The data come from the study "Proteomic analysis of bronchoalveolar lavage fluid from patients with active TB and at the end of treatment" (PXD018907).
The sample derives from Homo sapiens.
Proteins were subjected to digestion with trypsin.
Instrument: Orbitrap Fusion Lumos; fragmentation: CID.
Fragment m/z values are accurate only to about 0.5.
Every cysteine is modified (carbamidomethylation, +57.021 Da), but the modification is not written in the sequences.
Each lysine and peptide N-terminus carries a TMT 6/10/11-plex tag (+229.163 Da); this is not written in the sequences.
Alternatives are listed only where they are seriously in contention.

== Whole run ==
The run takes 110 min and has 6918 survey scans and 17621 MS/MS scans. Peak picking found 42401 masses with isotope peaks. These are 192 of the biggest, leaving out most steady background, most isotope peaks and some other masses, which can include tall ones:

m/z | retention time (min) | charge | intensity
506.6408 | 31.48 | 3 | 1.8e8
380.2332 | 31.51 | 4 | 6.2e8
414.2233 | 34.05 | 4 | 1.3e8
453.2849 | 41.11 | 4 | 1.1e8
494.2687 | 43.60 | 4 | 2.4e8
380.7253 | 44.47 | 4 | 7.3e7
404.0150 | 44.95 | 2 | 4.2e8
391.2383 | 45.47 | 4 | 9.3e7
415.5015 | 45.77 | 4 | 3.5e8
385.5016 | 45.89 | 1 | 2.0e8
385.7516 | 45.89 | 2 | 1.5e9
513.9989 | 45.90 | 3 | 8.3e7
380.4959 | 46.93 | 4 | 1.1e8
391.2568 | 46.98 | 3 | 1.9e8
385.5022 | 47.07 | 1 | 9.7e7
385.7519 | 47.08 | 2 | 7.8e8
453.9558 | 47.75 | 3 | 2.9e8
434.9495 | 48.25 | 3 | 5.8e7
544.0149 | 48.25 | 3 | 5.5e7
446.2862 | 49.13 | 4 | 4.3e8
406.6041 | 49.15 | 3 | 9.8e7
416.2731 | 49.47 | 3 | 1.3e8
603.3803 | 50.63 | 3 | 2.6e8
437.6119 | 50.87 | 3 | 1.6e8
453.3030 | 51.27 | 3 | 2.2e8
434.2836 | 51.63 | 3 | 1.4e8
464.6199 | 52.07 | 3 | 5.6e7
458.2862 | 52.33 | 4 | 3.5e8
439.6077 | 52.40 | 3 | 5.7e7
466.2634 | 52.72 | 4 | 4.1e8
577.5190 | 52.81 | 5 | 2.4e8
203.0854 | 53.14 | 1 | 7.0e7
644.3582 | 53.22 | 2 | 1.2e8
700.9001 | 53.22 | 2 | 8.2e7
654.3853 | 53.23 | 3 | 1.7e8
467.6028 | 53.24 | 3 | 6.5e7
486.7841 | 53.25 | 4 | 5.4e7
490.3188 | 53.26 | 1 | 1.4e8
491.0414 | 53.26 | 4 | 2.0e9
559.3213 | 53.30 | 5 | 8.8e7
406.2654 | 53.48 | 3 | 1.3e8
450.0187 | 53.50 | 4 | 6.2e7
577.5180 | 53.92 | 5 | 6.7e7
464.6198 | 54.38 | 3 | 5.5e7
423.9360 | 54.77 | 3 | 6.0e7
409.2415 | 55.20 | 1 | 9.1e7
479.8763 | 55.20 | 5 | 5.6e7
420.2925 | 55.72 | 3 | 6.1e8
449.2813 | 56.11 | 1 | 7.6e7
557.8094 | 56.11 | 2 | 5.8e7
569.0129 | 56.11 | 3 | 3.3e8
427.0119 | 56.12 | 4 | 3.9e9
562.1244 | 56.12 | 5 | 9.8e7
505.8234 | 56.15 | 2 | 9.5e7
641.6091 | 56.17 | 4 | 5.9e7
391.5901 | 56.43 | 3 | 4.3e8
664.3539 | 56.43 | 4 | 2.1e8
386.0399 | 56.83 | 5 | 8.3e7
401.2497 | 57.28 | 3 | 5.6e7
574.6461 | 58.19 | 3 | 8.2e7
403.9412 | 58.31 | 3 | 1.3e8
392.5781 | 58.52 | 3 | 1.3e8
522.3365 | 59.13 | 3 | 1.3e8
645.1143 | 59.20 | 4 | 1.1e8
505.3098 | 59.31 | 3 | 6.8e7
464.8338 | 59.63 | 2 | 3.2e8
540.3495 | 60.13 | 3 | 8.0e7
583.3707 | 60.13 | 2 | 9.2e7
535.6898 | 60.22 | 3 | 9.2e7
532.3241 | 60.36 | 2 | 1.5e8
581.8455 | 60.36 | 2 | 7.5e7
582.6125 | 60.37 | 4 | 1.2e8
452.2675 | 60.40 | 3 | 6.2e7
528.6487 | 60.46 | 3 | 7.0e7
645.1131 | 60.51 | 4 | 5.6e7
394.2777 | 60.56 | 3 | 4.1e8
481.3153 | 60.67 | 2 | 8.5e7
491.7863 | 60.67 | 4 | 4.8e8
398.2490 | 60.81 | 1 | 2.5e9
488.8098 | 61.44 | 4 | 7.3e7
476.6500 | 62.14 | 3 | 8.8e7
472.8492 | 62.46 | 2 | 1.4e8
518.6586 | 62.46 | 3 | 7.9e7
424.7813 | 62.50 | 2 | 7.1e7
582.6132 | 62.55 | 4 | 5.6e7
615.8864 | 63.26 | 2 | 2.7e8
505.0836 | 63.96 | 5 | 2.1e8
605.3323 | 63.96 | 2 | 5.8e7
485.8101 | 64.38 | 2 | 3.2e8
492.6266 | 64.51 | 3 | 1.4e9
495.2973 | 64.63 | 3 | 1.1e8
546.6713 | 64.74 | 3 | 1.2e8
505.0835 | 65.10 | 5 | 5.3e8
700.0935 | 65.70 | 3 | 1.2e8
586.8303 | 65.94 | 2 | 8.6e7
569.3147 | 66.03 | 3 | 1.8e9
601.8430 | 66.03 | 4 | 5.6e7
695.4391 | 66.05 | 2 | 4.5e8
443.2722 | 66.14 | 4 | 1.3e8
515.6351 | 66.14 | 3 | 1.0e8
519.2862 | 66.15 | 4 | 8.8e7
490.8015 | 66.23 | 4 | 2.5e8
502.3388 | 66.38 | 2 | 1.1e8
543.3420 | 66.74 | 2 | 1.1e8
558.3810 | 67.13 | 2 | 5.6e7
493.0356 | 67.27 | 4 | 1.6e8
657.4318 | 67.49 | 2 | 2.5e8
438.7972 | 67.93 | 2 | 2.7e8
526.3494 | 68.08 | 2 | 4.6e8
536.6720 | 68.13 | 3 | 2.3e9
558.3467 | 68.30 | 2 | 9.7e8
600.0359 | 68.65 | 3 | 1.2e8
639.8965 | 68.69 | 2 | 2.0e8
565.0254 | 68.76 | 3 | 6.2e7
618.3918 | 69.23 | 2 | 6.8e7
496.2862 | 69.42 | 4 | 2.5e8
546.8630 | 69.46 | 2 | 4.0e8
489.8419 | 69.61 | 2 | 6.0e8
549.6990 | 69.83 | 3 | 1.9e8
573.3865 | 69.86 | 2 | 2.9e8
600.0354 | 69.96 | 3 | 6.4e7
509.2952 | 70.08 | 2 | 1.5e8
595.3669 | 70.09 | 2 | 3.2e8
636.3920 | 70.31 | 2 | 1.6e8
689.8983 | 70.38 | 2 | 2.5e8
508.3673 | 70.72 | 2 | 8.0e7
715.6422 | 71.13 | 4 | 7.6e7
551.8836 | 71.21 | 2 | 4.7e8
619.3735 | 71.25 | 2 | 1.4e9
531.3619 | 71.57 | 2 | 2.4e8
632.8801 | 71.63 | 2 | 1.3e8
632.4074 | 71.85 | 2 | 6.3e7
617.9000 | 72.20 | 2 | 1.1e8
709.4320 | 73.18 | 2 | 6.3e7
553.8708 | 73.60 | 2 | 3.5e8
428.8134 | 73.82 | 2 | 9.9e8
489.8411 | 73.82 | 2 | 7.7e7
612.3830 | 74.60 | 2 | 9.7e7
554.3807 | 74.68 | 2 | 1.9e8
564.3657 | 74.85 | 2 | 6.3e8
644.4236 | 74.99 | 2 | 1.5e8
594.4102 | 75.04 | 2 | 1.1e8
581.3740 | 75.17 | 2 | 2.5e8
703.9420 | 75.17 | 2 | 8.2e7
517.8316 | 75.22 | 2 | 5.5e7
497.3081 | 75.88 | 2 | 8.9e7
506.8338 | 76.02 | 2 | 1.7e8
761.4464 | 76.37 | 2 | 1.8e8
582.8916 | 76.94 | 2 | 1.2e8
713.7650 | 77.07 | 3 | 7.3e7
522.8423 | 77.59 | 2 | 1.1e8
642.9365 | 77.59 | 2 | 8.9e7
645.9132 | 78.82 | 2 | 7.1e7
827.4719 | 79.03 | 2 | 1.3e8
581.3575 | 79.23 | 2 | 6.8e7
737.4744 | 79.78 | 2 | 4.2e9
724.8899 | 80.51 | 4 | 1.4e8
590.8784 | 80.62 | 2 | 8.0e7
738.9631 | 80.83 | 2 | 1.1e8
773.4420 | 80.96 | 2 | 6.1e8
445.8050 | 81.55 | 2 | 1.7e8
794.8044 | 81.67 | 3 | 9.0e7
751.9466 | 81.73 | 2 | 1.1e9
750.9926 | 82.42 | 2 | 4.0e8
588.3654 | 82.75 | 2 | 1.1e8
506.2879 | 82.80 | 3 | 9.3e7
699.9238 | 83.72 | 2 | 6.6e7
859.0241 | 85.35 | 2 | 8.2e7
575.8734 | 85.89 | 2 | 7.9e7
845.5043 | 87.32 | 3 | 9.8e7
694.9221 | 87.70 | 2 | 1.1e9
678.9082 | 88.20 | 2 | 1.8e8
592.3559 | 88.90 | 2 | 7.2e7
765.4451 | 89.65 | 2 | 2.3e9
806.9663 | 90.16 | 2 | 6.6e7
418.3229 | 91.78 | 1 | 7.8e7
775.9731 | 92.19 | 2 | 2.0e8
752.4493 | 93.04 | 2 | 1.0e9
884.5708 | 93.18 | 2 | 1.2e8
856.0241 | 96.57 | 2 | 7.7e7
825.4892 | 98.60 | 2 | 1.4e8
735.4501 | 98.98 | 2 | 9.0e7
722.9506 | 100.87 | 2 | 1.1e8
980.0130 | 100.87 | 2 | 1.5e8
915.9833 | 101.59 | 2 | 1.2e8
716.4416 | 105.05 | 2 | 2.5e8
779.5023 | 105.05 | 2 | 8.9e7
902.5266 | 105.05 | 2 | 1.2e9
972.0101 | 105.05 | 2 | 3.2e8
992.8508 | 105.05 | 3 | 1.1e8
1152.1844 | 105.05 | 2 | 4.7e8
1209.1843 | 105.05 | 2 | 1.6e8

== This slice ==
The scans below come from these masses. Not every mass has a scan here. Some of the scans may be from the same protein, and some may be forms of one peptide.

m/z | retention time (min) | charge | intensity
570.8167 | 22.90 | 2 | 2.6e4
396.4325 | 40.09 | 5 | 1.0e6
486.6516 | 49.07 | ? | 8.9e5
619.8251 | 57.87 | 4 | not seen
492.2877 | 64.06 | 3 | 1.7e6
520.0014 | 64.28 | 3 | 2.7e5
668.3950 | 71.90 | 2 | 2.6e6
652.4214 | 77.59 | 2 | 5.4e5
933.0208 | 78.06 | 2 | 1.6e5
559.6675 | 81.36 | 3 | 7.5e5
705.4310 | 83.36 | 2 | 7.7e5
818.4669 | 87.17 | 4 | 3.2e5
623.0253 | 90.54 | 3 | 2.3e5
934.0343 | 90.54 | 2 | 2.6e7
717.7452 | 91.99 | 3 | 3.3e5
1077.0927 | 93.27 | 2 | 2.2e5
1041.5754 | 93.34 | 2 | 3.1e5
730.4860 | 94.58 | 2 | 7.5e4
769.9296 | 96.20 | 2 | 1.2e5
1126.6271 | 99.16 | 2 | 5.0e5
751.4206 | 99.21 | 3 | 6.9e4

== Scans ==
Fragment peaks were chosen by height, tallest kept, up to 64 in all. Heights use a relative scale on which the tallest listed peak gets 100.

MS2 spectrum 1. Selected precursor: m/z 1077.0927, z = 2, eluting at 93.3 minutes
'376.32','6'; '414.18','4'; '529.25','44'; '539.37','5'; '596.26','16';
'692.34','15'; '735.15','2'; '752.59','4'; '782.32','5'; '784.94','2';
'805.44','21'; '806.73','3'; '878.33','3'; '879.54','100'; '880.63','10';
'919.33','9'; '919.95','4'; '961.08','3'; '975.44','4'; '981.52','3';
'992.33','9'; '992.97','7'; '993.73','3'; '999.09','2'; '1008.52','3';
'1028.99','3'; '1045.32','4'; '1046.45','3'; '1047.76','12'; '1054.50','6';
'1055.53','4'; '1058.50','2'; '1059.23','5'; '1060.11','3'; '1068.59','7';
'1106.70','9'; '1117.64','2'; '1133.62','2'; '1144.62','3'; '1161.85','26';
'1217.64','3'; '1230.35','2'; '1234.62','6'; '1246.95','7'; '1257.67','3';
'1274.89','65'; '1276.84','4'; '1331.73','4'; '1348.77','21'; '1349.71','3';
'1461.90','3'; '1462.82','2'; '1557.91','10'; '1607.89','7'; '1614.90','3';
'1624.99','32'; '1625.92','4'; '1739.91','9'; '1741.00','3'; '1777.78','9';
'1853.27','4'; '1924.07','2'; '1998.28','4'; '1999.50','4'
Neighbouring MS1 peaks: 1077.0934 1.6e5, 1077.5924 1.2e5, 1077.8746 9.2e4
ID: AIDYINQNLPWGYK
Assignment confidence: 99%
Could also be: none
From: Alpha-2-HS-glycoprotein (AHSG, P02765)
Matched peaks: y(5) at 879.54, b(9) at 1274.89, b(3) at 529.25, y(11) at 1624.99, b(8) at 1161.85, b(5) at 805.44, y(9) at 1348.77, y(3) at 596.26, b(4) at 692.34, b(7) at 1047.76, y(5) M+1 at 880.63, b(11) at 1557.91, y(7) at 1106.70, b(6) at 919.33, b(13) at 1777.78, y(12) at 1739.91, y(6) at 992.33, y(11)-NH3 at 1607.89, y(8) at 1234.62, y(1) at 376.32, y(2) at 539.37, y(4) at 782.32, y(9)-NH3 at 1331.73, y(6)-NH3 at 975.44, b(2) at 414.18, y(11) M+1 at 1625.92, y(12) M+1 at 1741.00, b(9)-NH3 at 1257.67, y(8)-NH3 at 1217.64, y(9) M+1 at 1349.71, b(8)-NH3 at 1144.62, b(12) at 1614.90, y(10) at 1461.90, a(8) at 1133.62, y(10) M+1 at 1462.82

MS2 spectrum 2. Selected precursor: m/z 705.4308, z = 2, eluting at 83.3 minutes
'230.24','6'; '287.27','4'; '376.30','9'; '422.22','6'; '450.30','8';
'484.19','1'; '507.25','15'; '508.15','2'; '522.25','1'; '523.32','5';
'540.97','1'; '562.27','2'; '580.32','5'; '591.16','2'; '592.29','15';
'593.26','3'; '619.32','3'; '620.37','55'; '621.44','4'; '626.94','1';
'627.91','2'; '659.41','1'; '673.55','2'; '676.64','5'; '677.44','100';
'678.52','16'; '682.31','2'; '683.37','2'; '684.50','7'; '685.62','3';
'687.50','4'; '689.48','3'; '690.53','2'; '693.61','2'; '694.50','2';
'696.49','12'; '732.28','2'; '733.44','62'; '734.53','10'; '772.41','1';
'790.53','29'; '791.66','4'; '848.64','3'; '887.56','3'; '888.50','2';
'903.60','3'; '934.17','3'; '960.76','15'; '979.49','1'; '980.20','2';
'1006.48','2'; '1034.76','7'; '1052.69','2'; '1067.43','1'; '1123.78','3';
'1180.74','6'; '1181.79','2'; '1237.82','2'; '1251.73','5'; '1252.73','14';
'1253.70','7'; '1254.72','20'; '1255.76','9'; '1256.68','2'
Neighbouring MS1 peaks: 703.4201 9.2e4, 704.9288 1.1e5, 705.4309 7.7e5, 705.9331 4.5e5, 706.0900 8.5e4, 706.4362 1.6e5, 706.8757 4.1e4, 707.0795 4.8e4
ID: GYGILPGFK
Assignment confidence: 99%
Could also be: none
From: Adhesion G protein-coupled receptor F5 (ADGRF5, Q8IZF2)
Matched peaks: y(4) at 677.44, b(5) at 733.44, b(4) at 620.37, y(5) at 790.53, y(4) M+1 at 678.52, b(3) at 507.25, a(4) at 592.29, y(7) at 960.76, parent-H2O(2+) at 696.49, b(5) M+1 at 734.53, y(1) at 376.30, b(2) at 450.30, b(8) at 1034.76, a(2) at 422.22, y(3) at 580.32, y(2) at 523.32, b(4) M+1 at 621.44, b(1) at 287.27, y(5) M+1 at 791.66, b(7) at 887.56, y(8) at 1123.78, y(6) at 903.60, b(3) M+1 at 508.15, b(7) M+1 at 888.50

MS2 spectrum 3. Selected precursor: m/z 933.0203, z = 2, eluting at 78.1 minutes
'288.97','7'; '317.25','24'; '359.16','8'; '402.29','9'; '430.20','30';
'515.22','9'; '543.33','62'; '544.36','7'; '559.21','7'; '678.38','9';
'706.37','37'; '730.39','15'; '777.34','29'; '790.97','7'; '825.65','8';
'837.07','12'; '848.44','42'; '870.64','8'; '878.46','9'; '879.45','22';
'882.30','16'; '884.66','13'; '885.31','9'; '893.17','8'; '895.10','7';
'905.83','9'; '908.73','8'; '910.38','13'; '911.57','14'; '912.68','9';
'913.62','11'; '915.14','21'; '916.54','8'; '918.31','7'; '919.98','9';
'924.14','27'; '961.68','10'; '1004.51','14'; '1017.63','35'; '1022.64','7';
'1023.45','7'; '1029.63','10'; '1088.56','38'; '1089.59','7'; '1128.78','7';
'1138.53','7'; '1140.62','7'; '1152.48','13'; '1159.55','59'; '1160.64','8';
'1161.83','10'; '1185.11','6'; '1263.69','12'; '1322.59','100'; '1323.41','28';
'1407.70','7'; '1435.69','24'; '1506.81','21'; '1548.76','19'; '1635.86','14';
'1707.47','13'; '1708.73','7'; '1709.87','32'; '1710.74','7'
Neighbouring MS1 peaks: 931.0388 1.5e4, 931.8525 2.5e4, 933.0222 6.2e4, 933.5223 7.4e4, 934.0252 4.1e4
ID: SLIYAASSLQSGVPSR
Assignment confidence: 99%
Could also be: none
From: Immunoglobulin kappa variable 1D-16 (IGKV1D-16, P01601)
Matched peaks: y(13) at 1322.59, b(3) at 543.33, y(12) at 1159.55, b(6) at 848.44, y(11) at 1088.56, b(4) at 706.37, y(10) at 1017.63, b(2) at 430.20, b(5) at 777.34, y(13) M+1 at 1323.41, parent-H2O(2+) at 924.14, b(1) at 317.25, y(14) at 1435.69, b(13) at 1506.81, y(15) at 1548.76, y(7) at 730.39, b(8)-H2O at 1004.51, b(10) at 1263.69, a(4) at 678.38, y(5) at 515.22, a(2) at 402.29, y(12) M+1 at 1160.64, y(3) at 359.16, b(12) at 1407.70, y(11) M+1 at 1089.59, b(8) at 1022.64, b(3) M+1 at 544.36

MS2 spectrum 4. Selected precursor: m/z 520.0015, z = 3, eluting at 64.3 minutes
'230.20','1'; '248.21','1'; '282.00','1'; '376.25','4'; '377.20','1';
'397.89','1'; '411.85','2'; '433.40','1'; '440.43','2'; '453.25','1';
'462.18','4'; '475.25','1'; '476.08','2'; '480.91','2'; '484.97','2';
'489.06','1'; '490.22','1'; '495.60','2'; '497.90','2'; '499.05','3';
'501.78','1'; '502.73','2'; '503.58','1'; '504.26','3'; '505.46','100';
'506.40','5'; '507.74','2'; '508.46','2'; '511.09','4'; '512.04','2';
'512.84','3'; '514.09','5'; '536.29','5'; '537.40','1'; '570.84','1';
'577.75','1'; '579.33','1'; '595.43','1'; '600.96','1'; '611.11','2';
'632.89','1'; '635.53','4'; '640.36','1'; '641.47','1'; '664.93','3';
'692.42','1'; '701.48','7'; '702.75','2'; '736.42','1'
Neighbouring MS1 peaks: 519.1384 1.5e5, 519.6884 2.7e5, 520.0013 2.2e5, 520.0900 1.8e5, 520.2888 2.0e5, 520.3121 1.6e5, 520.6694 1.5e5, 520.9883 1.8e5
ID: RILPLTVCK
Assignment confidence: 90%
Could also be: none
From: Complement component C7 (C7, P10643)
Matched peaks: y(2) at 536.29, parent-H2O(3+) at 514.09, y(1) at 376.25, y(3) at 635.53, b(5)(2+) at 411.85, y(2) M+1 at 537.40, y(1) M+1 at 377.20

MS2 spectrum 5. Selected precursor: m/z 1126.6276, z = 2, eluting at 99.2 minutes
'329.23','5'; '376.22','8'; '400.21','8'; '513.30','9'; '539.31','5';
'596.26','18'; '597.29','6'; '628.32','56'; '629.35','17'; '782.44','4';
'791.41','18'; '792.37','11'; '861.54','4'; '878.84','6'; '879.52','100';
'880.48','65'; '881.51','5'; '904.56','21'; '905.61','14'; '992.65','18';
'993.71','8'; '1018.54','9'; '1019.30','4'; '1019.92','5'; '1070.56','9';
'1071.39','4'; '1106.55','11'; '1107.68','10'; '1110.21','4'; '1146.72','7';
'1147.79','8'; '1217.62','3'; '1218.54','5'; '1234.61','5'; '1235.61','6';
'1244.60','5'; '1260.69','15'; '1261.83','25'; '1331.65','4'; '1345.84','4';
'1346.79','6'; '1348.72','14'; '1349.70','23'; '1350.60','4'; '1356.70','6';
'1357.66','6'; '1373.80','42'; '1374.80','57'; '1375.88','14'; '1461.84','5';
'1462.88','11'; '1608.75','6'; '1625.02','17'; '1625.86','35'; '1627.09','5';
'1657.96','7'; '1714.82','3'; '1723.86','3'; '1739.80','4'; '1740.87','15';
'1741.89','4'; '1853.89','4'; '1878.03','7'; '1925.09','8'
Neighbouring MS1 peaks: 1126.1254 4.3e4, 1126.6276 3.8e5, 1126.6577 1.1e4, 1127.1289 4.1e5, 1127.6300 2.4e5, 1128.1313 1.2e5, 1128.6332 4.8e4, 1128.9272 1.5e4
Compared with scan 1, the neutral mass is about 99.07 Da heavier. The peaks in common include that scan's y(5), y(6), y(7), y(8), y(9), y(10), y(11) and y(12). Moved by the same mass: scan 1's b(2) to 513.30 (b(3) here), b(3) to 628.32 (b(4) here), b(4) to 791.41 (b(5) here), b(5) to 904.56 (b(6) here), b(6) to 1018.54 (b(7) here).
ID: VAIDYINQNLPWGYK
Assignment confidence: 99%
Could also be: none
From: Alpha-2-HS-glycoprotein (AHSG, P02765)
Matched peaks: y(5) at 879.52, y(5) M+1 at 880.48, b(4) at 628.32, b(10) at 1373.80, b(6) at 904.56, y(6) at 992.65, y(3) at 596.26, b(5) at 791.41, y(11) at 1625.02, b(4) M+1 at 629.35, b(9) at 1260.69, y(9) at 1348.72, b(6) M+1 at 905.61, b(5) M+1 at 792.37, y(7) at 1106.55, b(3) at 513.30, b(7) at 1018.54, y(6) M+1 at 993.71, b(2) at 400.21, y(1) at 376.22, b(8) at 1146.72, y(3) M+1 at 597.29, b(10)-NH3 at 1356.70, y(2) at 539.31, y(8) at 1234.61, y(10) at 1461.84, b(1) at 329.23, y(4) at 782.44, y(12) at 1739.80, y(9)-NH3 at 1331.65, a(10) at 1345.84, y(8)-NH3 at 1217.62

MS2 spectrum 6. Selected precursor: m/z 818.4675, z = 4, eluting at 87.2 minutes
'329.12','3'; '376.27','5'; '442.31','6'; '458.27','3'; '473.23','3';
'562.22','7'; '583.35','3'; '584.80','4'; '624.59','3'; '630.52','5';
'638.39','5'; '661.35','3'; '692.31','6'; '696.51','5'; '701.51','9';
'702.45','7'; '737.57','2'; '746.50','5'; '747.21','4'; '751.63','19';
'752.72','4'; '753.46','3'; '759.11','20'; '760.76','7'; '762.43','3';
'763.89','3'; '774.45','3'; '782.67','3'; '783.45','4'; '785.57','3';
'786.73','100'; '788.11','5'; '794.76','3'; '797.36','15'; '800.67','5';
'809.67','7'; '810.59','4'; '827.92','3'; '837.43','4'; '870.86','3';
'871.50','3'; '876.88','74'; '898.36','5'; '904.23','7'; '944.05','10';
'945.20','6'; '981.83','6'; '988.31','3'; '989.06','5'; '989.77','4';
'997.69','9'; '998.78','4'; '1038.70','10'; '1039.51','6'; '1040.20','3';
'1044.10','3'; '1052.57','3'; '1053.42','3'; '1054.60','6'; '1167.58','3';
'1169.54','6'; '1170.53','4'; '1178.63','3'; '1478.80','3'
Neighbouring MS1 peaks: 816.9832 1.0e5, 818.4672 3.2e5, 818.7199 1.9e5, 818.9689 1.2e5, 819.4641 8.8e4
ID: VLPVLMDGIQSHPQKPFYTVGEK
Assignment confidence: 99%
Could also be: none
From: Complement component C7 (C7, P10643)
Matched peaks: y(11)(2+) at 876.88, y(16)(3+) at 759.11, b(5) or b(12)-H2O(2+) at 751.63, y(17)(3+) at 797.36, y(21)(3+) at 944.05, b(15)(3+) at 701.51, b(7) at 997.69, y(3) at 562.22, y(8) at 1169.54, b(2) at 442.31, b(4) at 638.39, y(1) at 376.27, y(8) M+1 at 1170.53, b(7) M+1 at 998.78, y(4) at 661.35, y(5) at 762.43, y(14)(2+) at 1052.57, b(9) at 1167.58, b(1) at 329.12

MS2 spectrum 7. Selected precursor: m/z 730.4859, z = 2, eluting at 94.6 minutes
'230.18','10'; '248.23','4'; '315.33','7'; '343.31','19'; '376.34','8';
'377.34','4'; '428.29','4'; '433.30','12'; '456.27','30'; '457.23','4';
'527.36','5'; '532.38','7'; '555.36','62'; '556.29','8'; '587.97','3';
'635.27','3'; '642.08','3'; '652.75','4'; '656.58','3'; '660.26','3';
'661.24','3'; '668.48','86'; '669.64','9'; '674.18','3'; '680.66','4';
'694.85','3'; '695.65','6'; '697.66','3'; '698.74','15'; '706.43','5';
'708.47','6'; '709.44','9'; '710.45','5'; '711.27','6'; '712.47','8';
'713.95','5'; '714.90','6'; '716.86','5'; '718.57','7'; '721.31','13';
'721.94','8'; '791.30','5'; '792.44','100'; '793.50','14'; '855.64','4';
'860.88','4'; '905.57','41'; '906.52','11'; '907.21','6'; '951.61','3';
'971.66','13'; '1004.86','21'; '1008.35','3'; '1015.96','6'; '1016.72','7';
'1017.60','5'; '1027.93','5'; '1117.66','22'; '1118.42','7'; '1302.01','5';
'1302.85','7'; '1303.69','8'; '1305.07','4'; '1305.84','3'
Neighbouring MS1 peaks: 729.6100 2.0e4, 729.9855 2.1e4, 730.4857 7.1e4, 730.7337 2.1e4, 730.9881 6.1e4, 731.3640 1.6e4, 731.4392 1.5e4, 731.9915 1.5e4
ID: ILVLPYVGK
Assignment confidence: 99%
Could also be: none
From: Serpin B6 (SERPINB6, P35237)
Matched peaks: y(5) at 792.44, b(4) at 668.48, b(3) at 555.36, y(6) at 905.57, b(2) at 456.27, y(8) at 1117.66, b(1) at 343.31, y(5) M+1 at 793.50, parent-H2O(2+) at 721.31, y(2) at 433.30, y(6) M+1 at 906.52, b(4) M+1 at 669.64, b(3) M+1 at 556.29, y(1) at 376.34, y(3) at 532.38, a(1) at 315.33, a(3) at 527.36, a(2) at 428.29, b(2) M+1 at 457.23

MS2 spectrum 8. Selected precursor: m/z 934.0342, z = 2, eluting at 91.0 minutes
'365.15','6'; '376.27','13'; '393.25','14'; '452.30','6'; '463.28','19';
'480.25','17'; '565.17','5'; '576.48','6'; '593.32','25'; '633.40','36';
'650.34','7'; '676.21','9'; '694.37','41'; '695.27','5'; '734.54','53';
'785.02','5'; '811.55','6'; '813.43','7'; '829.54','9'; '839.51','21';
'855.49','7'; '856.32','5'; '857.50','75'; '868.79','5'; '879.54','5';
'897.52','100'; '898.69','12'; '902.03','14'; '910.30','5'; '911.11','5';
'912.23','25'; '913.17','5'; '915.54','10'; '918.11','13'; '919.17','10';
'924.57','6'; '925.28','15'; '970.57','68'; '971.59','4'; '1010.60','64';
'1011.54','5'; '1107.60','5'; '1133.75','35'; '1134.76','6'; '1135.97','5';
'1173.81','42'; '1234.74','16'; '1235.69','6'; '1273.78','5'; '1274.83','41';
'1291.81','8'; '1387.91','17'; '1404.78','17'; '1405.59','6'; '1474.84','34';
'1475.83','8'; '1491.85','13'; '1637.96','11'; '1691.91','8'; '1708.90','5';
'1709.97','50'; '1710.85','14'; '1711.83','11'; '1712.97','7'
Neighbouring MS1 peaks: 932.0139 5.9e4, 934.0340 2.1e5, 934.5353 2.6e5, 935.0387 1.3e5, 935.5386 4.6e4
ID: YSLTYIYTGLSK
Assignment confidence: 99%
Could also be: none
From: Zinc-alpha-2-glycoprotein (AZGP1, P25311)
Matched peaks: y(6) at 897.52, b(5) at 857.50, b(6) at 970.57, y(7) at 1010.60, y(5) at 734.54, y(8) at 1173.81, b(4) at 694.37, y(9) at 1274.83, y(4) at 633.40, b(7) at 1133.75, y(11) at 1474.84, b(3) at 593.32, b(5)-H2O at 839.51, y(2) at 463.28, b(2) at 480.25, y(10) at 1387.91, b(10) at 1404.78, b(8) at 1234.74, parent-H2O(2+) at 925.28, b(1) at 393.25, b(11) at 1491.85, y(1) at 376.27, y(6) M+1 at 898.69, a(5) at 829.54, b(9) at 1291.81, y(11) M+1 at 1475.83, b(10) M+1 at 1405.59, a(2) at 452.30, y(3) at 576.48, a(1) at 365.15, b(7) M+1 at 1134.76, b(8) M+1 at 1235.69, y(7) M+1 at 1011.54, b(4) M+1 at 695.27, b(9)-H2O at 1273.78, y(6)-H2O at 879.54, b(6) M+1 at 971.59

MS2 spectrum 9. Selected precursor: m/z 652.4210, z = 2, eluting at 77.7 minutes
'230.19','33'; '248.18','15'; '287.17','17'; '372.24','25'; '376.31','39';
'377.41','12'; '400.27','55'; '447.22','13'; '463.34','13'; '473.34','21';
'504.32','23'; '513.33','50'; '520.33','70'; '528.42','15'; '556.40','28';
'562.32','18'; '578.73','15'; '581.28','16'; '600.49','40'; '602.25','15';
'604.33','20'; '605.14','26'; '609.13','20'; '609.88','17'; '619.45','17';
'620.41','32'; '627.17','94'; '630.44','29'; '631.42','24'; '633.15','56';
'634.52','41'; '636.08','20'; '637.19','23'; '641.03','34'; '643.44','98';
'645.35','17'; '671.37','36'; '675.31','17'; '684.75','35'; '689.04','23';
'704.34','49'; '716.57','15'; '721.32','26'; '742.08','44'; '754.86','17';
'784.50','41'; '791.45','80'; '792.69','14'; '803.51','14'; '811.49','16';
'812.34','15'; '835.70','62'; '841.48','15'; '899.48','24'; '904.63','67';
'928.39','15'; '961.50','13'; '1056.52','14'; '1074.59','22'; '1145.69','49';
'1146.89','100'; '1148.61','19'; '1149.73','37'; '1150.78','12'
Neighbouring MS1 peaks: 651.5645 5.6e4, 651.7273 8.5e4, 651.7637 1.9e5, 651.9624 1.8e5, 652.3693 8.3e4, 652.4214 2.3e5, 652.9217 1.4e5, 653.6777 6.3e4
ID: GILSALGSK
Assignment confidence: 99%
Could also be: none
From: Glutathione reductase, mitochondrial (GSR, P00390)
Matched peaks: parent-H2O(2+) at 643.44, y(6) at 791.45, y(3) at 520.33, y(7) at 904.63, b(2) at 400.27, b(3) at 513.33, y(5) at 704.34, b(6) at 784.50, b(4) at 600.49, y(1) at 376.31, b(5) at 671.37, a(2) at 372.24, b(1) at 287.17, b(7) at 841.48, y(2) at 463.34, y(1) M+1 at 377.41

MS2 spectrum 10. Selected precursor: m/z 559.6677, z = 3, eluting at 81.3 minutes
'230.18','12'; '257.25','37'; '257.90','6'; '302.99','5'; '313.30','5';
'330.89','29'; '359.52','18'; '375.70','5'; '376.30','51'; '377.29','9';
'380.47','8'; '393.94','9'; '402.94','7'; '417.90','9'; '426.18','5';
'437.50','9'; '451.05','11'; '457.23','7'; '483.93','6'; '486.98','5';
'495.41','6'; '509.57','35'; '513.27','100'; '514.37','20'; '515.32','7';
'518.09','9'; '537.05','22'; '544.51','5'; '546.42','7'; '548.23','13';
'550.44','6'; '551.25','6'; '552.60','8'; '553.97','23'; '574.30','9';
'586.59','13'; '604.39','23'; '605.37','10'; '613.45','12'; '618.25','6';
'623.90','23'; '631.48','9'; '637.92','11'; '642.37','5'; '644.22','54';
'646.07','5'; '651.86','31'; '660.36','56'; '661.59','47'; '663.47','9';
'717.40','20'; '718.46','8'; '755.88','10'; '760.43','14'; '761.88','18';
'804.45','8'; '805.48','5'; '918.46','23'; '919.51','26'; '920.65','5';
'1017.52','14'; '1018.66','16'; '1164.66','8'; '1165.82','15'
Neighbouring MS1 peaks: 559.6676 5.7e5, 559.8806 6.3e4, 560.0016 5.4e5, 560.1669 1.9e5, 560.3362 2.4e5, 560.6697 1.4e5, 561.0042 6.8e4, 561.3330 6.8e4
ID: NLFLSNVFHK
Assignment confidence: 99%
Could also be: none
From: Serpin B10 (SERPINB10, P48595)
Matched peaks: y(2) at 513.27, y(3) at 660.36, y(1) at 376.30, y(2)(2+) at 257.25, b(7)(2+) at 509.57, b(9)(2+) at 651.86, y(3)(2+) at 330.89, b(3) at 604.39, parent-H2O(3+) at 553.97, b(6) at 918.46, y(2) M+1 at 514.37, b(4) at 717.40, b(7) at 1017.52, b(3) M+1 at 605.37, b(5)-H2O(2+) at 393.94, y(1) M+1 at 377.29, y(5)(2+) at 437.50, y(4)(2+) at 380.47, b(8) at 1164.66, b(4) M+1 at 718.46, b(5) at 804.45, b(5)(2+) at 402.94, b(2) at 457.23, b(5) M+1 at 805.48

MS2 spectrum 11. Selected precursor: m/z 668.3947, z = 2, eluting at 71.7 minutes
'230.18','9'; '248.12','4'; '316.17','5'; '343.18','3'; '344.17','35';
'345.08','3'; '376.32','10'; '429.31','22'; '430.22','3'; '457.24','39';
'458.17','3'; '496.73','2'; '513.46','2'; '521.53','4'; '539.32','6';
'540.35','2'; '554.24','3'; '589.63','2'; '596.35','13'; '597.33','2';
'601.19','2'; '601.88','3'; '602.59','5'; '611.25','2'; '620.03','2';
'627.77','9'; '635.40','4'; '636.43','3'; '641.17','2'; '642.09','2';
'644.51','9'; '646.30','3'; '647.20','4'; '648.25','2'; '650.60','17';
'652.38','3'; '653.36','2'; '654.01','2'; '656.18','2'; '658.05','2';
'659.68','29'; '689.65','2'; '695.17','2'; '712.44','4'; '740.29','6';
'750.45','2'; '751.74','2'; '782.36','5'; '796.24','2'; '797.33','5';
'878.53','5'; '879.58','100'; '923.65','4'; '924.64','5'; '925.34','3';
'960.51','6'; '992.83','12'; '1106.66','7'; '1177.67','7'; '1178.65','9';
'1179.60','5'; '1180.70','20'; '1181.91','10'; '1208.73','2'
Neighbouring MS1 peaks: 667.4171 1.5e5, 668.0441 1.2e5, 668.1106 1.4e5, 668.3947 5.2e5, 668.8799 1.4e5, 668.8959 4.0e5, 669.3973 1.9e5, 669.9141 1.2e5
Relative to scan 1, this peptide measures about 817.40 Da lighter. Recurring here: scan 1's y(1), y(2), y(3), y(4), y(5) and y(6). Shifted by that mass: scan 1's b(8) to 344.17 (b(1) here), b(9) to 457.24 (b(2) here), b(11) to 740.29 (b(4) here), b(12) to 797.33 (b(5) here), b(13) to 960.51 (b(6) here).
ID: NLPWGYK
Assignment confidence: 99%
Could also be: none
From: Alpha-2-HS-glycoprotein (AHSG, P02765)
Matched peaks: y(5) at 879.58, b(2) at 457.24, b(1) at 344.17, parent-H2O(2+) at 659.68, a(2) at 429.31, y(3) at 596.35, y(6) at 992.83, y(1) at 376.32, b(6) at 960.51, y(2) at 539.32, b(4) at 740.29, y(4) at 782.36, b(5) at 797.33, a(1) at 316.17, a(4) at 712.44, b(2) M+1 at 458.17, b(3) at 554.24, y(3) M+1 at 597.33, y(2) M+1 at 540.35

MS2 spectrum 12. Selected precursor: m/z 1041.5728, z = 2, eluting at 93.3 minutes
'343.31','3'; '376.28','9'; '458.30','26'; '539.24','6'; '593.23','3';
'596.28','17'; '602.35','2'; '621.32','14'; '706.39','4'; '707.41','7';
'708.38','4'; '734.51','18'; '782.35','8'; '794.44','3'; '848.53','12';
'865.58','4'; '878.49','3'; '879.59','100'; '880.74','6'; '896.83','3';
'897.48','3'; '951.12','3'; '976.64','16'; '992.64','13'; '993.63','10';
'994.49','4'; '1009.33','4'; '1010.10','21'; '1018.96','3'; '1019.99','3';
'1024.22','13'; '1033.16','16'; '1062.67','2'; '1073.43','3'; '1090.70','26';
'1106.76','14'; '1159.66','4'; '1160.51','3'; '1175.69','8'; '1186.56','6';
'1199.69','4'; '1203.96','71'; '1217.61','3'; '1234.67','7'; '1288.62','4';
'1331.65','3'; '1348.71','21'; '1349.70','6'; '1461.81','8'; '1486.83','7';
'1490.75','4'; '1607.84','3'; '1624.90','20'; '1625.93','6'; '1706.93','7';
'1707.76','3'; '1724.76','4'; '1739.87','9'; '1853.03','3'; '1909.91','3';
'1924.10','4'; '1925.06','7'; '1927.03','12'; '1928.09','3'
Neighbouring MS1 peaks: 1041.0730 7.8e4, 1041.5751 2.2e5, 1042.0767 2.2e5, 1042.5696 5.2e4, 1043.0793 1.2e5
Compared with scan 1, the neutral mass is about 71.04 Da lighter. The peaks in common include that scan's y(5), y(6), y(7), y(8), y(9), y(10), y(11) and y(12). Shifted by that mass: scan 1's b(2) to 343.31 (b(1) here), b(3) to 458.30 (b(2) here), b(4) to 621.32 (b(3) here), b(5) to 734.51 (b(4) here), b(6) to 848.53 (b(5) here).
ID: IDYINQNLPWGYK
Assignment confidence: 99%
Could also be: none
From: Alpha-2-HS-glycoprotein (AHSG, P02765)
Matched peaks: y(5) at 879.59, b(2) at 458.30, b(7) at 1090.70, y(9) at 1348.71, y(11) at 1624.90, b(4) at 734.51, y(3) at 596.28, b(6) at 976.64, y(7) at 1106.76, b(3) at 621.32, y(6) at 992.64, b(5) at 848.53, y(6) M+1 at 993.63, y(12) at 1739.87, y(1) at 376.28, y(10) at 1461.81, a(8) at 1175.69, y(4) at 782.35, b(10) at 1486.83, b(12) at 1706.93, y(8) at 1234.67, y(9) M+1 at 1349.70, y(11) M+1 at 1625.93, y(5) M+1 at 880.74, y(2) at 539.24, a(4) at 706.39, y(9)-NH3 at 1331.65, y(11)-NH3 at 1607.84, a(3) at 593.23, b(12) M+1 at 1707.76, b(1) at 343.31, y(8)-NH3 at 1217.61, a(7) at 1062.67

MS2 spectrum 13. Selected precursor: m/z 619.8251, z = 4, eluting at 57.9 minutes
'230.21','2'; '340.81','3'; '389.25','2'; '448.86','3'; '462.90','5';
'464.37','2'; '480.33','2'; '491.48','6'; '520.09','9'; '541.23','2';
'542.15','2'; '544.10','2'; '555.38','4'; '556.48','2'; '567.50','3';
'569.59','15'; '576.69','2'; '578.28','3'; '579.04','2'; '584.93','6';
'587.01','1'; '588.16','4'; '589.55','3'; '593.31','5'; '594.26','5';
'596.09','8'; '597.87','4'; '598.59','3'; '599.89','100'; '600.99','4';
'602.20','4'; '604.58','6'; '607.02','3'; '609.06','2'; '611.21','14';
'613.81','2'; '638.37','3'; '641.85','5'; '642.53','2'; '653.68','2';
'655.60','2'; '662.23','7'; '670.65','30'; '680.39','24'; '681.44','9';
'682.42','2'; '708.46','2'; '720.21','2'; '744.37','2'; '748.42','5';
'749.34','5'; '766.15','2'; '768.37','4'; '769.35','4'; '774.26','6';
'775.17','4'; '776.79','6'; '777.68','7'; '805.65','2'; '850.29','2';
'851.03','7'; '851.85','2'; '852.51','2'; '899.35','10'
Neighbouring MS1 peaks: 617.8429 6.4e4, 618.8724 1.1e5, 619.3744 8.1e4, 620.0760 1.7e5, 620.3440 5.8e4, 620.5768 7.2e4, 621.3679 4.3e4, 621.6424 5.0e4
ID: LHSLPFGGVGNSGM[Oxidation]GSYHGK
Assignment confidence: 90%
Could also be: LHSLPFGGVGNSGMGSYH[Oxidation]GK (5%)
The fragments leave the site open.
From: Aldehyde dehydrogenase, dimeric NADP-preferring (ALDH3A1, P30838)
Matched peaks for the leading candidate: y(16)(3+) at 599.89, y(11)(2+) at 670.65, b(4) at 680.39, b(9)(2+) at 569.59, y(16)(2+) at 899.35, b(4) M+1 at 681.44, b(8)(2+) at 520.09, y(13)(2+) at 748.42, y(10)(2+) at 641.85, b(10)(2+) at 597.87, b(2) at 480.33

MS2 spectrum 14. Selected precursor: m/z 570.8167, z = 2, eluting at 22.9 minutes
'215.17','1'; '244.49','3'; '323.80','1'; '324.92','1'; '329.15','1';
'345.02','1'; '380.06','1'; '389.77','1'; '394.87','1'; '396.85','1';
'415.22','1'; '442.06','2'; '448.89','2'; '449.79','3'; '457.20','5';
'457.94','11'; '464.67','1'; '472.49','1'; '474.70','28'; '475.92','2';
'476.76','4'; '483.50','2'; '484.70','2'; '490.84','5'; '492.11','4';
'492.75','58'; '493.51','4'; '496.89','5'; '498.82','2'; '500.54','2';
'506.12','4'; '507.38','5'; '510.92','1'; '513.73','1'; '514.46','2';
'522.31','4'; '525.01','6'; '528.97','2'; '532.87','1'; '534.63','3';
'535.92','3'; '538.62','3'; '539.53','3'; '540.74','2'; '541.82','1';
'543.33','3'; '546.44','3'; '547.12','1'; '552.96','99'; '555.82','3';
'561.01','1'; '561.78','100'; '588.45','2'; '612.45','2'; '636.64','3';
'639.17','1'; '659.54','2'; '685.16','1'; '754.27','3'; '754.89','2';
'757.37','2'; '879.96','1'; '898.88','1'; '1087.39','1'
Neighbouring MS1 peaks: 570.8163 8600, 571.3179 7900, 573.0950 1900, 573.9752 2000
ID: no peptide assigned

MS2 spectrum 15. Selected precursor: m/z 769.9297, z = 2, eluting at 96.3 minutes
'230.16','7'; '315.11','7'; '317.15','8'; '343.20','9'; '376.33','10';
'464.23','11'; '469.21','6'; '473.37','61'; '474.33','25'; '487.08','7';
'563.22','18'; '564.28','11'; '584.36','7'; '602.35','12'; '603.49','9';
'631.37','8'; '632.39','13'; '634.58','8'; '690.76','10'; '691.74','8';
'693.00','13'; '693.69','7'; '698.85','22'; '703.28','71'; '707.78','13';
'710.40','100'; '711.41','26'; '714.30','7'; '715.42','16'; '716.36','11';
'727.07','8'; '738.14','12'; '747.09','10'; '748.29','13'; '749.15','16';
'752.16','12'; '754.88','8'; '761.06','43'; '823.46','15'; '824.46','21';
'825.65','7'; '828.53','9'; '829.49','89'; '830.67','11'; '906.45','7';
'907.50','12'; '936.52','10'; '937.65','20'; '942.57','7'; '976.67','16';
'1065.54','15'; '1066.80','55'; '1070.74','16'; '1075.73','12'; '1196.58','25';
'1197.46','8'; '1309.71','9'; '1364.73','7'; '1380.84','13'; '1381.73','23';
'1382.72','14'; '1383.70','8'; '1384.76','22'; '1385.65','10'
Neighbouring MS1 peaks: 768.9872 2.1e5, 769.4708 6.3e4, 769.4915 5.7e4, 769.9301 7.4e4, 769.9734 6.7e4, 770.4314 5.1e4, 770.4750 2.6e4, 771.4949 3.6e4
ID: LGSLNDLQFFR
Assignment confidence: 99%
Could also be: none
From: Zinc-alpha-2-glycoprotein (AZGP1, P25311)
Matched peaks: y(5) at 710.40, b(6) at 829.49, parent-H2O(2+) at 761.06, y(5) M+1 at 711.41, y(10) at 1196.58, b(8) at 1070.74, b(6) M+1 at 830.67, b(1) at 343.20, y(10) M+1 at 1197.46, a(1) at 315.11, b(5) at 714.30, b(10) at 1364.73, b(7) at 942.57, b(3) at 487.08

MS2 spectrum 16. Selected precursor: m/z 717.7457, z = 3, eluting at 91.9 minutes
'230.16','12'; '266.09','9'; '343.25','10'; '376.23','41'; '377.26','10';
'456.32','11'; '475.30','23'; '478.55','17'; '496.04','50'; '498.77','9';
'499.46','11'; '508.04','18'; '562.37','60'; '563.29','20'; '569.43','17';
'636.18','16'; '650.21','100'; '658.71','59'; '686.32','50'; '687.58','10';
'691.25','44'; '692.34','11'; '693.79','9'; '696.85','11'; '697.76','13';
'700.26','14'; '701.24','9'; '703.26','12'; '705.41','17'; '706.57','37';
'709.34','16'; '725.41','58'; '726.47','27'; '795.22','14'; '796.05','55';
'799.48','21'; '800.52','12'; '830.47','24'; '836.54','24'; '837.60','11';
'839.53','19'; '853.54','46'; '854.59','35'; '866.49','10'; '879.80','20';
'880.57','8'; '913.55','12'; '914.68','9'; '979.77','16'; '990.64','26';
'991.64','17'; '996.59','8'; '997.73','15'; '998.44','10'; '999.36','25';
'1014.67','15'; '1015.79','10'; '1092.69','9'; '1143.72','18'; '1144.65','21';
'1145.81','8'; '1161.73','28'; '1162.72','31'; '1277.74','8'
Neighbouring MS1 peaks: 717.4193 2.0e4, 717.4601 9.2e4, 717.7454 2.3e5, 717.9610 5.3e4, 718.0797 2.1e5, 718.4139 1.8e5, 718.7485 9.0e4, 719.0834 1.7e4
ID: IETIINTFHQYSVK
Assignment confidence: 99%
Could also be: none
From: Protein S100-A9 (S100A9, P06702)
Matched peaks: b(9)(2+) at 650.21, y(3) at 562.37, y(4) at 725.41, y(6)(2+) at 496.04, b(4) at 686.32, y(5) at 853.54, y(1) at 376.23, b(8) at 1161.73, y(4) M+1 at 726.47, y(6) at 990.64, y(2) at 475.30, b(5) at 799.48, y(3) M+1 at 563.29, b(7)(2+) at 508.04, y(7)(2+) at 569.43, y(6) M+1 at 991.64, b(7) at 1014.67, b(6) at 913.55, b(5) M+1 at 800.52, b(1) at 343.25, b(7) M+1 at 1015.79, y(1) M+1 at 377.26, b(7)-H2O(2+) at 498.77, b(6) M+1 at 914.68, b(7)-H2O at 996.59

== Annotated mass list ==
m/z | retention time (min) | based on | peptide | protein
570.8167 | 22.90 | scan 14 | unlabelled | -
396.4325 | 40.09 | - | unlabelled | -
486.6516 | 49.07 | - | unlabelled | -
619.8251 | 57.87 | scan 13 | LHSLPFGGVGNSGM[Oxidation]GSYHGK (site uncertain) | ALDH3A1
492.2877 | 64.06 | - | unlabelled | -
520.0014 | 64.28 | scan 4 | RILPLTVCK | C7
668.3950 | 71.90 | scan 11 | NLPWGYK | AHSG
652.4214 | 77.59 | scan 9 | GILSALGSK | GSR
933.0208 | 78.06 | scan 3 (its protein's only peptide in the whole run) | SLIYAASSLQSGVPSR | IGKV1D-16 (rests on one peptide)
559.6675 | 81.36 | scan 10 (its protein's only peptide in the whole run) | NLFLSNVFHK | SERPINB10 (rests on one peptide)
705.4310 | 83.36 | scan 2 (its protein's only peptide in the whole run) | GYGILPGFK | ADGRF5 (rests on one peptide)
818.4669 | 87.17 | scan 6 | VLPVLMDGIQSHPQKPFYTVGEK | C7
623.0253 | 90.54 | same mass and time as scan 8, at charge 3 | YSLTYIYTGLSK | AZGP1
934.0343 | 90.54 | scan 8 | YSLTYIYTGLSK | AZGP1
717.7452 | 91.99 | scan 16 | IETIINTFHQYSVK | S100A9
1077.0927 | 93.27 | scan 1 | AIDYINQNLPWGYK | AHSG
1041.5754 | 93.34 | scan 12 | IDYINQNLPWGYK | AHSG
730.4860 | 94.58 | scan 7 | ILVLPYVGK | SERPINB6
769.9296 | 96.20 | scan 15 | LGSLNDLQFFR | AZGP1
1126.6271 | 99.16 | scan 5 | VAIDYINQNLPWGYK | AHSG
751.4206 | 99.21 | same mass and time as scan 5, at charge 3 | VAIDYINQNLPWGYK | AHSG

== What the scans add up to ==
- Scans 1, 5, 11 and 12: 4 peptides of Alpha-2-HS-glycoprotein (AHSG, P02765). These scans cover residues 43-57 of its 367 residues.
- Scans 4 and 6: 2 peptides of Complement component C7 (C7, P10643). These scans cover residues 632-654 and 736-744 of its 843 residues.
- Scans 8 and 15: 2 peptides of Zinc-alpha-2-glycoprotein (AZGP1, P25311). These scans cover residues 28-39 and 50-60 of its 298 residues.